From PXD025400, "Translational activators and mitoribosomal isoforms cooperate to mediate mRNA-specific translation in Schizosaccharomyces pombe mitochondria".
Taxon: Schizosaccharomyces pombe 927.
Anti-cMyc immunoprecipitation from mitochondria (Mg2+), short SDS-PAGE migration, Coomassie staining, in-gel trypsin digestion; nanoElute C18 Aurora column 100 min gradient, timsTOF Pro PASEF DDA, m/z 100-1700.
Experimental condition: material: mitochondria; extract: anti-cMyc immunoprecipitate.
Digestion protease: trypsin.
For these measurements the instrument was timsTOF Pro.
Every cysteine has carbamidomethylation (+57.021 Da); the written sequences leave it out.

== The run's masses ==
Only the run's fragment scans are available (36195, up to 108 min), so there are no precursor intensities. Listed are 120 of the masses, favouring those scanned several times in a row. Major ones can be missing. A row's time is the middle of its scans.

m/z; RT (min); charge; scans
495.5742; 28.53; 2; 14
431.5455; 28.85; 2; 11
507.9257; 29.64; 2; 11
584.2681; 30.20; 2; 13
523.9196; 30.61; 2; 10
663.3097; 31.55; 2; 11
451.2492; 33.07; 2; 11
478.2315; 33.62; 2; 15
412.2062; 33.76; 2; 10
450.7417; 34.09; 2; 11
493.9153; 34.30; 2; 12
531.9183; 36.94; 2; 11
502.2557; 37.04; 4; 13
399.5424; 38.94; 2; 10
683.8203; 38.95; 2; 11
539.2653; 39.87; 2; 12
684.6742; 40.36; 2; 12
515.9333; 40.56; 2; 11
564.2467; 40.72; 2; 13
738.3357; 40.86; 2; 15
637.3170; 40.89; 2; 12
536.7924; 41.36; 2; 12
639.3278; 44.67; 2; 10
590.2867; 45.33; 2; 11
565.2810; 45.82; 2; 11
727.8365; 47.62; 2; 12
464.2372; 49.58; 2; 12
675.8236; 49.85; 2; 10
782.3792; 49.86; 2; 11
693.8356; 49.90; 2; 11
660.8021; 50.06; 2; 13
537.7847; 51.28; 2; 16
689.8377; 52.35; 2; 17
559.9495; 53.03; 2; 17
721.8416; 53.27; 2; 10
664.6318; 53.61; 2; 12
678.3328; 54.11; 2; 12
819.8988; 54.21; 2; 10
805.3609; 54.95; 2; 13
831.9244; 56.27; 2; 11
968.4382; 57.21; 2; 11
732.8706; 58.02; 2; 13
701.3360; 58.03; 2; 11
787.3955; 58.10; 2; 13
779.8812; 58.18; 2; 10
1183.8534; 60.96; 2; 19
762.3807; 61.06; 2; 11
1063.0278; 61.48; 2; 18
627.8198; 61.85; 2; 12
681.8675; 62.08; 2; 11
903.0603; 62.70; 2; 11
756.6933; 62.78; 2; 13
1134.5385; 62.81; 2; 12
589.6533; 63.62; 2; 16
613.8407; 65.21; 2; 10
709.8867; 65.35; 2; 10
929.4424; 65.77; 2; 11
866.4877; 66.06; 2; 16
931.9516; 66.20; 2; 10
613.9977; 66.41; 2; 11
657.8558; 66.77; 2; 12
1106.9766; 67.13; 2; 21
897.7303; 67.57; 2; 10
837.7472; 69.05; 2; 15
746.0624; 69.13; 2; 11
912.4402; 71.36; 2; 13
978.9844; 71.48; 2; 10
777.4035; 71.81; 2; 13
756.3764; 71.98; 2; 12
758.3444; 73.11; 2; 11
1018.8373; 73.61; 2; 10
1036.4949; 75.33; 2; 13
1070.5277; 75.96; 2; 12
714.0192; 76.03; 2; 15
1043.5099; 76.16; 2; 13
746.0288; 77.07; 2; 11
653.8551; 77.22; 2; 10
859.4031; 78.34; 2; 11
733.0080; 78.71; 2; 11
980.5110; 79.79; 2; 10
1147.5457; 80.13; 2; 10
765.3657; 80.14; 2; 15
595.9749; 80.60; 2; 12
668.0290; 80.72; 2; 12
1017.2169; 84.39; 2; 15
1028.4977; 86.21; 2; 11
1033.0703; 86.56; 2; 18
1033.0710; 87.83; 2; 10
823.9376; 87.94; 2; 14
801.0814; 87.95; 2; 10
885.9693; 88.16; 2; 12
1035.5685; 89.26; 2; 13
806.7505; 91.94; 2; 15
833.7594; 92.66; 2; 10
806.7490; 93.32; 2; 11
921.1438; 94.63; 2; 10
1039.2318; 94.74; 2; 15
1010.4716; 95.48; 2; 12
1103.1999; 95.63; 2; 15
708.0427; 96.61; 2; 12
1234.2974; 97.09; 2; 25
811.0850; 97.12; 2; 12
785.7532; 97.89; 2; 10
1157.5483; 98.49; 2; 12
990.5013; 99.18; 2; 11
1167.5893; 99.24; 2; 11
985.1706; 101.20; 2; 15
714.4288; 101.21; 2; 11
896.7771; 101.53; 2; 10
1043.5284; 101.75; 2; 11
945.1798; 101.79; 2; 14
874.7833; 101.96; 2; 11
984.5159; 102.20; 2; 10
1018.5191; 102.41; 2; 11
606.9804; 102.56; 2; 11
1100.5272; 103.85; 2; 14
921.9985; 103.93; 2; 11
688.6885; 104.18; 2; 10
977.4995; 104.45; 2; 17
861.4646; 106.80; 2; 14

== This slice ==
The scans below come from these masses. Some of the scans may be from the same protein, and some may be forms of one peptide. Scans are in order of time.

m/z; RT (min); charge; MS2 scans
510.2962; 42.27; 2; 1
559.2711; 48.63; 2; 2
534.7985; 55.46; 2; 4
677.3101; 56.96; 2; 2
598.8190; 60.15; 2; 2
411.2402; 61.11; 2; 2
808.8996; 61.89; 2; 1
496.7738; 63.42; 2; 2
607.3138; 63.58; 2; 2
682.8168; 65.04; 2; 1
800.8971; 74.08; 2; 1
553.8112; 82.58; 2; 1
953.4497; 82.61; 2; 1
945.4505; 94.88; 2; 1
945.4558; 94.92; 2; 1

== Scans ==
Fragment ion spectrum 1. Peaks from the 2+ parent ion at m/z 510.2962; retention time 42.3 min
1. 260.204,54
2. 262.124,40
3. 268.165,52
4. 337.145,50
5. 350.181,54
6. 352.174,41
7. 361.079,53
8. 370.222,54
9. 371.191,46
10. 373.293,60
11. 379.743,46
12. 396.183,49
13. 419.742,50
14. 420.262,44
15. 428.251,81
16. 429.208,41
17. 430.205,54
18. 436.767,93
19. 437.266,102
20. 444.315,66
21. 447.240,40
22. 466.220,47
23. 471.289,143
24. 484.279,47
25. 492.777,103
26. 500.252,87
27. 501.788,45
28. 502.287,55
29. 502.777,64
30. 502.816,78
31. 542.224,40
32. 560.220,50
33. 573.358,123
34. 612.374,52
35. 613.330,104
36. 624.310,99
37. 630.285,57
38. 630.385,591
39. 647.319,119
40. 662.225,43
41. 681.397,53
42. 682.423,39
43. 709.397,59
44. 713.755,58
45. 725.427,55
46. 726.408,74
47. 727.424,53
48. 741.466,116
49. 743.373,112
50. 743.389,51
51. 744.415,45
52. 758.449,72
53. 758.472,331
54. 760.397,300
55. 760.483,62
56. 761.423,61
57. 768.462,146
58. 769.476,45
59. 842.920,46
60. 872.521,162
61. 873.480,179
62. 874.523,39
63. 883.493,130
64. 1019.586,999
What each peak is:
m/z 444.315: y4
m/z 573.358: y5
m/z 630.385: y6
m/z 758.472: y7
m/z 379.743: y7^2
m/z 872.521: y8
m/z 436.767: y8^2
m/z 262.124: b2
m/z 447.240: b4
m/z 647.319: b6
m/z 760.397: b7
m/z 873.480: b8
m/z 612.374: y6-H2O
m/z 428.251: y8-NH3^2
m/z 430.205: b4-NH3
m/z 630.285: b6-NH3
m/z 743.373: b7-NH3
m/z 501.788: parent-NH3^2
m/z 1019.586: parent
m/z 371.191: GEAL internal
m/z 429.208: NKGE internal
m/z 437.266: y8^2 M+1
m/z 502.287: parent-NH3^2 M+1
Proposed sequence: FNKGEALIK
How sure: 99%
Close rivals: -
Protein: Uncharacterized acyltransferase C1851.02 (SPAC1851.02, Q9US20)

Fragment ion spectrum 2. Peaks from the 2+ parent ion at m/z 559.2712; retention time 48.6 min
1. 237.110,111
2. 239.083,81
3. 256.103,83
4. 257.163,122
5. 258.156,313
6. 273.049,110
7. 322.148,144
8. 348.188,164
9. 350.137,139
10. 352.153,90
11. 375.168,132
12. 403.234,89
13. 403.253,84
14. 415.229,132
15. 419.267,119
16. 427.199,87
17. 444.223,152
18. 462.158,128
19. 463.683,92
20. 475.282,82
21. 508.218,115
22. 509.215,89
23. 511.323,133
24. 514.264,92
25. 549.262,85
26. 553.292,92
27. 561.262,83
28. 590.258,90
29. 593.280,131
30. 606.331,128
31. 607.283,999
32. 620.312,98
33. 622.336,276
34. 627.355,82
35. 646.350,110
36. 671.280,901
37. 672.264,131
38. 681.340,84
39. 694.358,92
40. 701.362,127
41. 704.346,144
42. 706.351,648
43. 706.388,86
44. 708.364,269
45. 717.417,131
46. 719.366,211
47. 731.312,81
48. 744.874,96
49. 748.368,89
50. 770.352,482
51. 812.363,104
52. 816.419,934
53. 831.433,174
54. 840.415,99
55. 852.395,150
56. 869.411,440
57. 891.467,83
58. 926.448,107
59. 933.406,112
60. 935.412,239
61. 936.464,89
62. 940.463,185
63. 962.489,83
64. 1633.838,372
What each peak is:
m/z 508.218: y4
m/z 671.280: y5
m/z 770.352: y6
m/z 933.406: y7
m/z 348.188: b3
m/z 258.156: y2-CH4SO
m/z 444.223: y4-CH4SO
m/z 607.283: y5-CH4SO
m/z 706.351: y6-CH4SO
m/z 869.411: y7-CH4SO
Proposed sequence: LAYVYADM(+15.99)R
How sure: 99%
Close rivals: -
Protein: 26S proteasome regulatory subunit rpn7 (rpn7, Q10335)

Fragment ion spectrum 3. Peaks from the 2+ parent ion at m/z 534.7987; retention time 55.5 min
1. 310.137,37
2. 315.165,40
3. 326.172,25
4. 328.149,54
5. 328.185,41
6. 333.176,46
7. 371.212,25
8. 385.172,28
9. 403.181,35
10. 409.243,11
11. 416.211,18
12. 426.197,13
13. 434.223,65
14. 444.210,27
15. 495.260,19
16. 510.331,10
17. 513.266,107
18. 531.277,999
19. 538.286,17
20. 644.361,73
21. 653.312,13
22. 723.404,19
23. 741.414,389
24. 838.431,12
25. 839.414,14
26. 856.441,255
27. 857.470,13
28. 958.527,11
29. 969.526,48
What each peak is:
m/z 333.176: y3
m/z 434.223: y4
m/z 531.277: y5
m/z 644.361: y6
m/z 741.414: y7
m/z 371.212: y7^2
m/z 856.441: y8
m/z 969.526: y9
m/z 328.185: b3
m/z 315.165: y3-H2O
m/z 416.211: y4-H2O
m/z 513.266: y5-H2O
m/z 723.404: y7-H2O
m/z 838.431: y8-H2O
m/z 839.414: y8-NH3
m/z 310.137: PTE-H2O internal
m/z 326.172: LDP internal
m/z 328.149: PTE internal
m/z 385.172: PTEG internal
m/z 409.243: PIPT internal
m/z 538.286: PIPTE internal
Proposed sequence: VLDPIPTEGK
How sure: 99%
Close rivals: -
Protein: Uncharacterized acyltransferase C1851.02 (SPAC1851.02, Q9US20)

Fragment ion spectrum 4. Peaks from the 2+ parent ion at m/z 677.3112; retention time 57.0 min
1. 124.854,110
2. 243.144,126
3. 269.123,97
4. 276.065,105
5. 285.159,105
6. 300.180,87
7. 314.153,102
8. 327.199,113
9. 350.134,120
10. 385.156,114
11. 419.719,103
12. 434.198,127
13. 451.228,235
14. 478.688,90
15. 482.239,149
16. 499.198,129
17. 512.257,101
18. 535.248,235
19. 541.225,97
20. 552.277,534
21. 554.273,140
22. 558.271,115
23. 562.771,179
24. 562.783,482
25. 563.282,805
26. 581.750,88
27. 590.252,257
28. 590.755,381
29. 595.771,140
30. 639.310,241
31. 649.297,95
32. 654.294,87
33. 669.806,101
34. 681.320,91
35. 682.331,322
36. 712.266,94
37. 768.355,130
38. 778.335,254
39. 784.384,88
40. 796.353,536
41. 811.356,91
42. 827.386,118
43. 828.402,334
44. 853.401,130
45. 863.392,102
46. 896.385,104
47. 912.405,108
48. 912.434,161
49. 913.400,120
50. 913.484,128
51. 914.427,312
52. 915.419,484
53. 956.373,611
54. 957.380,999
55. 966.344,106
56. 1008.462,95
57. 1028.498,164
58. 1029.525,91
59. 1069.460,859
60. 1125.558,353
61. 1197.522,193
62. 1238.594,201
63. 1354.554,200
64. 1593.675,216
What each peak is:
m/z 451.228: y3
m/z 552.277: y4
m/z 681.320: y5
m/z 796.353: y6
m/z 956.373: y7
m/z 478.688: y7^2
m/z 1069.460: y8
m/z 1197.522: y9
m/z 285.159: b3
m/z 558.271: b5
m/z 434.198: y3-NH3
m/z 535.248: y4-NH3
m/z 778.335: y6-H2O
m/z 590.252: y9-H2O^2
m/z 590.755: y9-NH3^2
Proposed sequence: GVQLCDETFER
How sure: 99%
Close rivals: -
Protein: 26S proteasome regulatory subunit rpn7 (rpn7, Q10335)

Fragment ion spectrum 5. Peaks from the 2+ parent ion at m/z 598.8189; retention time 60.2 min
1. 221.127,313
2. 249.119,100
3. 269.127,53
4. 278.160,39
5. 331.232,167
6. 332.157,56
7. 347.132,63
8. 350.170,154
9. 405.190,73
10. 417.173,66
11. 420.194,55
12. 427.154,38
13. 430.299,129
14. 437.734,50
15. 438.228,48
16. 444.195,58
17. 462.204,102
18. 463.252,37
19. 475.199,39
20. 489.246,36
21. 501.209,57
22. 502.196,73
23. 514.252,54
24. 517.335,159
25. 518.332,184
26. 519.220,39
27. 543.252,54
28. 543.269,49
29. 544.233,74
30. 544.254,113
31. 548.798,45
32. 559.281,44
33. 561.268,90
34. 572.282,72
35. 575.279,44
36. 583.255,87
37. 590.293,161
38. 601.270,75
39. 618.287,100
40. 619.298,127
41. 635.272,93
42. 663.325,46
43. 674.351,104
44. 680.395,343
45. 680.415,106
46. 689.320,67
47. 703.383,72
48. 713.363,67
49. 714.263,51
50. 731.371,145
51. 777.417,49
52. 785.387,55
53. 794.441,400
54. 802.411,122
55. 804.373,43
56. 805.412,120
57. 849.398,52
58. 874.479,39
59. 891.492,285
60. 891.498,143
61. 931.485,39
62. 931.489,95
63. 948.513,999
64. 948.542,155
What each peak is:
m/z 331.232: y3
m/z 430.299: y4
m/z 517.335: y5
m/z 680.395: y6
m/z 794.441: y7
m/z 891.492: y8
m/z 948.513: y9
m/z 249.119: b2
m/z 777.417: y7-NH3
m/z 437.734: y8-NH3^2
m/z 931.489: y9-NH3
m/z 221.127: a2
m/z 332.157: YSV-H2O internal
m/z 350.170: YSV internal
m/z 463.252: YSVI internal
m/z 561.268: PNYSV internal
m/z 674.351: PNYSVI internal
Proposed sequence: TFGPNYSVIAK
How sure: 99%
Close rivals: -
Protein: Uncharacterized acyltransferase C1851.02 (SPAC1851.02, Q9US20)

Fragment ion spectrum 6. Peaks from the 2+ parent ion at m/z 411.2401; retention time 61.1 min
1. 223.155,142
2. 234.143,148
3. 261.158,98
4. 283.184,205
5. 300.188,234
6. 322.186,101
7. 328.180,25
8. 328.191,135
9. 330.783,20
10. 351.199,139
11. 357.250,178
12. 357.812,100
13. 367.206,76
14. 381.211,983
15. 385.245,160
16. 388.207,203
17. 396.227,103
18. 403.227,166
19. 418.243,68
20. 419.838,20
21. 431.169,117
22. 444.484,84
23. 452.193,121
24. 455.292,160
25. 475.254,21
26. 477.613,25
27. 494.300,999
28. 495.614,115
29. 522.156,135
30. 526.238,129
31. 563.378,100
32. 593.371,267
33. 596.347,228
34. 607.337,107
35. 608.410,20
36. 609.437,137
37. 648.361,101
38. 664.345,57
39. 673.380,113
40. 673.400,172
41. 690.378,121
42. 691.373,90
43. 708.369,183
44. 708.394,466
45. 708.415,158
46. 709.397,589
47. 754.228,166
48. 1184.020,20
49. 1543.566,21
What each peak is:
m/z 234.143: y2
m/z 381.211: y3
m/z 494.300: y4
m/z 593.371: y5
m/z 708.394: y6
m/z 328.191: b3
m/z 690.378: y6-H2O
m/z 691.373: y6-NH3
m/z 300.188: a3
m/z 475.254: DVLF internal
Proposed sequence: IDVLFSK
How sure: 99%
Close rivals: -
Protein: 26S proteasome regulatory subunit rpn7 (rpn7, Q10335)

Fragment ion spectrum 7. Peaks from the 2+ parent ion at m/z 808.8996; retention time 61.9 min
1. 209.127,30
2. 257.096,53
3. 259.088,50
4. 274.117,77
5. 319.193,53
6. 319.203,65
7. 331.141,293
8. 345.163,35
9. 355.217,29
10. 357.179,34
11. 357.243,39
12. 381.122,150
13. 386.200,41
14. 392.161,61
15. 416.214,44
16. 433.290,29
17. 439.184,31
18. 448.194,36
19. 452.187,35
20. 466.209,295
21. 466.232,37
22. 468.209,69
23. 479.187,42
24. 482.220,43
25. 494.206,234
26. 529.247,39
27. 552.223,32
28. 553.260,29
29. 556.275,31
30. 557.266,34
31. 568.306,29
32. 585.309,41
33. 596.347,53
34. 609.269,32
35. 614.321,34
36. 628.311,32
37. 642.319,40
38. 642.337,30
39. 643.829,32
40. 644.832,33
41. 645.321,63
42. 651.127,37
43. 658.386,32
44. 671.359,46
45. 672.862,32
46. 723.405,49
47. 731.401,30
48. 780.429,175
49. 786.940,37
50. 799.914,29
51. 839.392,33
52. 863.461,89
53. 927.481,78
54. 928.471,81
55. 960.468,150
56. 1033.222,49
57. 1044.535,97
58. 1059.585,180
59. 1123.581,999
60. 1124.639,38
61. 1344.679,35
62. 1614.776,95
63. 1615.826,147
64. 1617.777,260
What each peak is:
m/z 319.193: y3
m/z 723.405: y6
m/z 780.429: y7
m/z 1123.581: y10
m/z 643.829: y11^2
m/z 274.117: b2
m/z 331.141: b3
m/z 494.206: b4
m/z 863.461: y8-CH4SO
m/z 1059.585: y10-CH4SO
m/z 466.209: a4
m/z 381.122: CGY internal
m/z 529.247: PVM(+15.99)GQ internal
Proposed sequence: LCGYPVM(+15.99)GQYLTAK
How sure: 90%
Close rivals: -
Protein: Uncharacterized acyltransferase C1851.02 (SPAC1851.02, Q9US20)

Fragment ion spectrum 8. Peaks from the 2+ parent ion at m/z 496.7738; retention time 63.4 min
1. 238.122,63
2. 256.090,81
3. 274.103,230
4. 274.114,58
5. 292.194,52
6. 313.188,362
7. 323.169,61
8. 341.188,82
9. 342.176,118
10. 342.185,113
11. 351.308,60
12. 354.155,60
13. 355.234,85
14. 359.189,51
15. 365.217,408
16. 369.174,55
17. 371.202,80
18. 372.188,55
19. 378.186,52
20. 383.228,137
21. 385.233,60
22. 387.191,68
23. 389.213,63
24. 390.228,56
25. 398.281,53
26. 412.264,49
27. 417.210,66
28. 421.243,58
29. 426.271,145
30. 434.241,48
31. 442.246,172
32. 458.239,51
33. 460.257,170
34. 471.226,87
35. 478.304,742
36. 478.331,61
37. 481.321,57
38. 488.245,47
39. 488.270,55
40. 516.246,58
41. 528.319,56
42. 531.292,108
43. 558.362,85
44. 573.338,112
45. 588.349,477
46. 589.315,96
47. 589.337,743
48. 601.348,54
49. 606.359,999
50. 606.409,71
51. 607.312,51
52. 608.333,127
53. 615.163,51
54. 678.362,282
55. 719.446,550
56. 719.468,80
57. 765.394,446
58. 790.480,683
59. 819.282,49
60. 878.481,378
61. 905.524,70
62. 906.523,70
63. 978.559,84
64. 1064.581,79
What each peak is:
m/z 365.217: y3
m/z 478.304: y4
m/z 606.359: y5
m/z 719.446: y6
m/z 790.480: y7
m/z 905.524: y8
m/z 274.103: b3
m/z 387.191: b4
m/z 589.337: y5-NH3
m/z 256.090: b3-H2O
m/z 369.174: b4-H2O
m/z 488.270: parent-NH3^2
m/z 313.188: AIQ internal
m/z 355.234: IQL internal
m/z 426.271: AIQL internal
m/z 460.257: QLFA internal
m/z 906.523: y8 M+1
Proposed sequence: SDAIQLFAK
How sure: 99%
Close rivals: -
Protein: Uncharacterized acyltransferase C1851.02 (SPAC1851.02, Q9US20)

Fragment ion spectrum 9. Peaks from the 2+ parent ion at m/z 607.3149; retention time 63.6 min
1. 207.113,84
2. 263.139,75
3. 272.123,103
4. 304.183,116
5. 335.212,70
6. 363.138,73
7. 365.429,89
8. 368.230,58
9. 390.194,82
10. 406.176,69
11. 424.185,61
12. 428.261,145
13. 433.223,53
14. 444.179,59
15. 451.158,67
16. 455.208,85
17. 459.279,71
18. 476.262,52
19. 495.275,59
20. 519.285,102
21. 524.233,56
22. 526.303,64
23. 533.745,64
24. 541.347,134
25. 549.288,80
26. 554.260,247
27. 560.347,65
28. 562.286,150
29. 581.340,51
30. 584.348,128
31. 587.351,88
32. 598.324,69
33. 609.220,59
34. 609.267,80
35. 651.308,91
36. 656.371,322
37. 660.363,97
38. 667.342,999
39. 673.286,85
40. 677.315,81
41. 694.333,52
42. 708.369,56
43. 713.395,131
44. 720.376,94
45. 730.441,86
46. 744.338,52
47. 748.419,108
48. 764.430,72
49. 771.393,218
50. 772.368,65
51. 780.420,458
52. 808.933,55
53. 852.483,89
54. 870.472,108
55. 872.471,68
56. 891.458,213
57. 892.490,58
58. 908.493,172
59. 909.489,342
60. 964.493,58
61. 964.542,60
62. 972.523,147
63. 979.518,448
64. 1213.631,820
What each peak is:
m/z 554.260: y4
m/z 667.342: y5
m/z 780.420: y6
m/z 908.493: y7
m/z 979.518: y8
m/z 660.363: b6
m/z 891.458: y7-NH3
m/z 771.393: b7-H2O
m/z 207.113: a2
Proposed sequence: AYAQLLESYR
How sure: 99%
Close rivals: -
Protein: 26S proteasome regulatory subunit rpn7 (rpn7, Q10335)

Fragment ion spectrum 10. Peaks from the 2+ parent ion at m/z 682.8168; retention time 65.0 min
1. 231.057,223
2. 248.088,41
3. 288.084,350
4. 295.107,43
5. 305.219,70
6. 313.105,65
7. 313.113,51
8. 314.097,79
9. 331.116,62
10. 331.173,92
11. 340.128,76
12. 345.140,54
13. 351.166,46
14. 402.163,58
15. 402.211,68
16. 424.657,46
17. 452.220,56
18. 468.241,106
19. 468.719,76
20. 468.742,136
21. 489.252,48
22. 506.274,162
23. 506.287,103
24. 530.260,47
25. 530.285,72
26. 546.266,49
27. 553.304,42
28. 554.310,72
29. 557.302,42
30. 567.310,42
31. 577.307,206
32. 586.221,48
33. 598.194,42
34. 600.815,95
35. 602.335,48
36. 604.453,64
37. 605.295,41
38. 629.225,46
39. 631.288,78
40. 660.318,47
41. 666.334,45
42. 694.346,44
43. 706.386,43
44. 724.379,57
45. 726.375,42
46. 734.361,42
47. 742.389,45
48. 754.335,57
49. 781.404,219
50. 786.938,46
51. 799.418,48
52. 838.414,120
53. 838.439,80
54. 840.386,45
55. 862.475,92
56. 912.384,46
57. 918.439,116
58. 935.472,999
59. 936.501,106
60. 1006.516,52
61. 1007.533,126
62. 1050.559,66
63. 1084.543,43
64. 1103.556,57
What each peak is:
m/z 506.274: y4
m/z 577.307: y5
m/z 724.379: y6
m/z 781.404: y7
m/z 838.414: y8
m/z 935.472: y9
m/z 468.241: y9^2
m/z 1006.516: y10
m/z 231.057: b2
m/z 288.084: b3
m/z 489.252: y4-NH3
m/z 918.439: y9-NH3
Proposed sequence: DDGAAPGGFAPSFR
How sure: 99%
Close rivals: -
Protein: Small ribosomal subunit protein eS10B (rps1002, O13614)

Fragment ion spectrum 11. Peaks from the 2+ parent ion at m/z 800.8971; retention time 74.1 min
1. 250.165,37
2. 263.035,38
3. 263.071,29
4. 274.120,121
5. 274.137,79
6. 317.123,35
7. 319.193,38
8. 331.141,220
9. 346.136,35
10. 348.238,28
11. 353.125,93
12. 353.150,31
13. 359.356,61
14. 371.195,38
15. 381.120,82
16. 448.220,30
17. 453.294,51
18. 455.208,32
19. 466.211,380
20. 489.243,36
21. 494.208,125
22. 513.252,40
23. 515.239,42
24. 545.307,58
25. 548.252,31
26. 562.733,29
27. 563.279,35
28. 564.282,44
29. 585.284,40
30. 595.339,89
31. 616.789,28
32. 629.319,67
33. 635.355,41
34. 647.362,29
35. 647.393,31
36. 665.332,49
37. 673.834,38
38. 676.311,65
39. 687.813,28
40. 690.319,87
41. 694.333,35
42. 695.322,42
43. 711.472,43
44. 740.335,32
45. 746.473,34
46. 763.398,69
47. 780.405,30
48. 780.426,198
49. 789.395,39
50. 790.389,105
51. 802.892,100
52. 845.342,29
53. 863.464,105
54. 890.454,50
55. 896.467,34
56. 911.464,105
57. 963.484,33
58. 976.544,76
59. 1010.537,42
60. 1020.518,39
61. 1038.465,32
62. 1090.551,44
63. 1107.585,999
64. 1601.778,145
Against scan 7, the neutral mass is about 16.00 Da lighter. Recurring here: that scan's b2, b3, b4, y3 and y7. Moved by the same mass: scan 7's y10 to 1107.585.
What each peak is:
m/z 319.193: y3
m/z 595.339: y5
m/z 780.426: y7
m/z 911.464: y8
m/z 1010.537: y9
m/z 1107.585: y10
m/z 274.120: b2
m/z 331.141: b3
m/z 494.208: b4
m/z 690.319: b6
m/z 763.398: y7-NH3
m/z 1090.551: y10-NH3
m/z 466.211: a4
m/z 381.120: CGY internal
m/z 676.311: PVMGQY internal
Proposed sequence: LCGYPVMGQYLTAK
How sure: 99%
Close rivals: -
Protein: Uncharacterized acyltransferase C1851.02 (SPAC1851.02, Q9US20)

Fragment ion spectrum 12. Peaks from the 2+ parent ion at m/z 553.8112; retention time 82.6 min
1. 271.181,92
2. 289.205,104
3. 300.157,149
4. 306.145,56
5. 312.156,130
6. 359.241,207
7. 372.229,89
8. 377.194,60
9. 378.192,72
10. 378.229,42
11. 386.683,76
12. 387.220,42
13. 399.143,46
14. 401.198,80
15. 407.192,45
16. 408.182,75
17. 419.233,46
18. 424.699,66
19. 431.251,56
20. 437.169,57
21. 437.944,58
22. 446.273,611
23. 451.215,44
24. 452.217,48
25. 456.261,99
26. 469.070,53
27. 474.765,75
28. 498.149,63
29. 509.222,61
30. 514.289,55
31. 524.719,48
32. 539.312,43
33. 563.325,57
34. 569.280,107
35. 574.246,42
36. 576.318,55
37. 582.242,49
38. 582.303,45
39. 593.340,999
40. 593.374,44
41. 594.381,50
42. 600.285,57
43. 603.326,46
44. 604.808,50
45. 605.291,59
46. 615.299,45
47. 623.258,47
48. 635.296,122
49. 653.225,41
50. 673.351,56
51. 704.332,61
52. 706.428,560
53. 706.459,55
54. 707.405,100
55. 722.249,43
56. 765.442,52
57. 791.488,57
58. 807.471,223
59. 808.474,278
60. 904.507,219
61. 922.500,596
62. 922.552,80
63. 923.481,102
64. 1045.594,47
What each peak is:
m/z 359.241: y3
m/z 446.273: y4
m/z 593.340: y5
m/z 706.428: y6
m/z 807.471: y7
m/z 922.500: y8
m/z 300.157: b3
m/z 401.198: b4
m/z 514.289: b5
m/z 271.181: y2-NH3
m/z 576.318: y5-NH3
m/z 306.145: FSA internal
m/z 419.233: LFSA internal
Proposed sequence: ALDTLFSAIR
How sure: 99%
Close rivals: -
Protein: 26S proteasome regulatory subunit rpn7 (rpn7, Q10335)

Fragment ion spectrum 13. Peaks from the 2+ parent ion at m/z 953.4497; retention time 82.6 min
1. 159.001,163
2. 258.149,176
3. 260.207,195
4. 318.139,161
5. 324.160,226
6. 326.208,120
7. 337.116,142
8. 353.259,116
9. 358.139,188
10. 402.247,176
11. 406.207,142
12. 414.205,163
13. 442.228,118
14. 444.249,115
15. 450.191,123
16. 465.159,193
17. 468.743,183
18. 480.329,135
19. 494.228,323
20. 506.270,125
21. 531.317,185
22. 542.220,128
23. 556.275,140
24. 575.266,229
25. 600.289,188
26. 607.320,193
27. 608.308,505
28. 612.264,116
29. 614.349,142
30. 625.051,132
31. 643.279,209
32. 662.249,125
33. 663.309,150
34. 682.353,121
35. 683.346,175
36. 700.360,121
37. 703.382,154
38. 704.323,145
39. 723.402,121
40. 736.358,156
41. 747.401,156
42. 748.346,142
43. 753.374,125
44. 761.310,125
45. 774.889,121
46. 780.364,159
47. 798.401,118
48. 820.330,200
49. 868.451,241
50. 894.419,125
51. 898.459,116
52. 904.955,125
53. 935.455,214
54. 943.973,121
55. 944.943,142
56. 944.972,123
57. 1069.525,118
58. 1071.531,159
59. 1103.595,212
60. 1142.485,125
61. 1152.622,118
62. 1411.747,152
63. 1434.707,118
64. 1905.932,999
What each peak is:
m/z 608.308: y5
m/z 868.451: y7
m/z 1069.525: y9
m/z 780.364: y13^2
m/z 575.266: b6
m/z 703.382: y6-H2O
m/z 894.419: y16-NH3^2
m/z 442.228: b5-H2O
m/z 704.323: b7-H2O
m/z 944.943: parent-NH3^2
Proposed sequence: TSASIDFDSNFLNSM(+15.99)IK
How sure: 90%
Close rivals: -
Protein: 26S proteasome regulatory subunit rpn7 (rpn7, Q10335)

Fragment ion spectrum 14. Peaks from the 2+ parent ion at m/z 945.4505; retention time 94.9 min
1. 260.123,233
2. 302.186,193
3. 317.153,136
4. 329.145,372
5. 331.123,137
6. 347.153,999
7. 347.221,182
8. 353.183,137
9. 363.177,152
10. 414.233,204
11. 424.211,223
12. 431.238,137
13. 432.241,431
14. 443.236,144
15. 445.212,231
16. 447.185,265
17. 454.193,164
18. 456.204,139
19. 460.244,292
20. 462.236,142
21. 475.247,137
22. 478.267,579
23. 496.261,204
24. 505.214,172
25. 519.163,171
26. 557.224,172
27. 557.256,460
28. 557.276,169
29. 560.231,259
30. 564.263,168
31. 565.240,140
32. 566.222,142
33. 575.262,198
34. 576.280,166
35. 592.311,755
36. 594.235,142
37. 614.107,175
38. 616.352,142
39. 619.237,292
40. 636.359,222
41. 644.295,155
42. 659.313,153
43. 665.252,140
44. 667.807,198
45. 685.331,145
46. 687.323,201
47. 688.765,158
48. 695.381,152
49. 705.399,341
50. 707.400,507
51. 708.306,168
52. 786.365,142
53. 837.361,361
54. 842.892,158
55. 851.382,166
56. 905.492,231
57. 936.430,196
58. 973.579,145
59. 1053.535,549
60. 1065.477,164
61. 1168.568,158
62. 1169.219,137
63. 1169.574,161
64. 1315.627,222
Relative to scan 13, the neutral mass is about 16.00 Da lighter. The peaks in common include scan 13's b6. Moved by the same mass: scan 13's y5 to 592.311, y9 to 1053.535.
What each peak is:
m/z 478.267: y4
m/z 592.311: y5
m/z 705.399: y6
m/z 1053.535: y9
m/z 1168.568: y10
m/z 1315.627: y11
m/z 260.123: b3
m/z 347.153: b4
m/z 460.244: b5
m/z 575.262: b6
m/z 837.361: b8
m/z 475.247: y8-NH3^2
m/z 576.280: y10-NH3^2
m/z 842.892: y15-NH3^2
m/z 329.145: b4-H2O
m/z 557.256: b6-H2O
m/z 432.241: a5
m/z 936.430: parent-H2O^2
m/z 462.236: SNFL internal
m/z 1169.574: y10 M+1
Proposed sequence: TSASIDFDSNFLNSMIK
How sure: 99%
Close rivals: -
Protein: 26S proteasome regulatory subunit rpn7 (rpn7, Q10335)

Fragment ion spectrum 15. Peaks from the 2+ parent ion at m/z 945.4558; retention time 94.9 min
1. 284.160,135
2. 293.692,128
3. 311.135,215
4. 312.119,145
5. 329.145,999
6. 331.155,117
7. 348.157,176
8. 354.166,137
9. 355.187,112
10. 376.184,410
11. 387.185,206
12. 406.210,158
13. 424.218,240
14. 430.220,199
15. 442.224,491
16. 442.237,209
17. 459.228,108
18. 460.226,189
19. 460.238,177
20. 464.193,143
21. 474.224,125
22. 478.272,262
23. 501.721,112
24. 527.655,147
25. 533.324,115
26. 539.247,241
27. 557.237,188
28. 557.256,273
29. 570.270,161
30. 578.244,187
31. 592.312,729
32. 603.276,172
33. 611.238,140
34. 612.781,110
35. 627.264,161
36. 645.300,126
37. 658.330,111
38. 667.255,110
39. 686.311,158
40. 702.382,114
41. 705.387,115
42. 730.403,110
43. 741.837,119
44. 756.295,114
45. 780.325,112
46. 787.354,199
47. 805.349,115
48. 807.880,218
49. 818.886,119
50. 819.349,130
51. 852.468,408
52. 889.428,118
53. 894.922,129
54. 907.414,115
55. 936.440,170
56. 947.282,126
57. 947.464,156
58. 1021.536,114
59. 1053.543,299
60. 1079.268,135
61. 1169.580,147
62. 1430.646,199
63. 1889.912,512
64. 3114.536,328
The same precursor as scan 14 and at about the same time. Recurring here: scan 14's b5, y4, y5, y6 and y9.
What each peak is:
m/z 478.272: y4
m/z 592.312: y5
m/z 705.387: y6
m/z 852.468: y7
m/z 1053.543: y9
m/z 658.330: y11^2
m/z 1430.646: y12
m/z 894.922: y16^2
m/z 460.238: b5
m/z 329.145: b4-H2O
m/z 442.224: b5-H2O
m/z 557.256: b6-H2O
m/z 819.349: b8-H2O
m/z 936.440: parent-H2O^2
m/z 376.184: IDF internal
m/z 387.185: ASID internal
Proposed sequence: TSASIDFDSNFLNSMIK
How sure: 99%
Close rivals: -
Protein: 26S proteasome regulatory subunit rpn7 (rpn7, Q10335)

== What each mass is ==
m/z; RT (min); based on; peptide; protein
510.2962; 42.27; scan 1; FNKGEALIK; SPAC1851.02
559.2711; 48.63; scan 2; LAYVYADM(+15.99)R; rpn7
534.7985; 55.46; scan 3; VLDPIPTEGK; SPAC1851.02
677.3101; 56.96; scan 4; GVQLCDETFER; rpn7
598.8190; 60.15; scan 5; TFGPNYSVIAK; SPAC1851.02
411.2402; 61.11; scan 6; IDVLFSK; rpn7
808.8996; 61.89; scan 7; LCGYPVM(+15.99)GQYLTAK; SPAC1851.02
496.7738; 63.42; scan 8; SDAIQLFAK; SPAC1851.02
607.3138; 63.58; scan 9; AYAQLLESYR; rpn7
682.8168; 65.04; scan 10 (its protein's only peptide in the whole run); DDGAAPGGFAPSFR; rps1002 (rests on one peptide)
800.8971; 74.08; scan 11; LCGYPVMGQYLTAK; SPAC1851.02
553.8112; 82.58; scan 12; ALDTLFSAIR; rpn7
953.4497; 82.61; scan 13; TSASIDFDSNFLNSM(+15.99)IK; rpn7
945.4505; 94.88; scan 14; TSASIDFDSNFLNSMIK; rpn7
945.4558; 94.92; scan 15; TSASIDFDSNFLNSMIK; rpn7

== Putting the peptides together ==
- Scans 1, 3, 5, 7, 8 and 11: 5 peptides of Uncharacterized acyltransferase C1851.02 (SPAC1851.02, Q9US20). These scans cover residues 60-73, 119-129, 156-164 and 229-247 of its 279 residues.
- Scans 2, 4, 6, 9, 12, 13, 14 and 15: 6 peptides of 26S proteasome regulatory subunit rpn7 (rpn7, Q10335). These scans cover residues 32-41, 58-74, 119-129, 137-143, 146-154 and 306-315 of its 397 residues.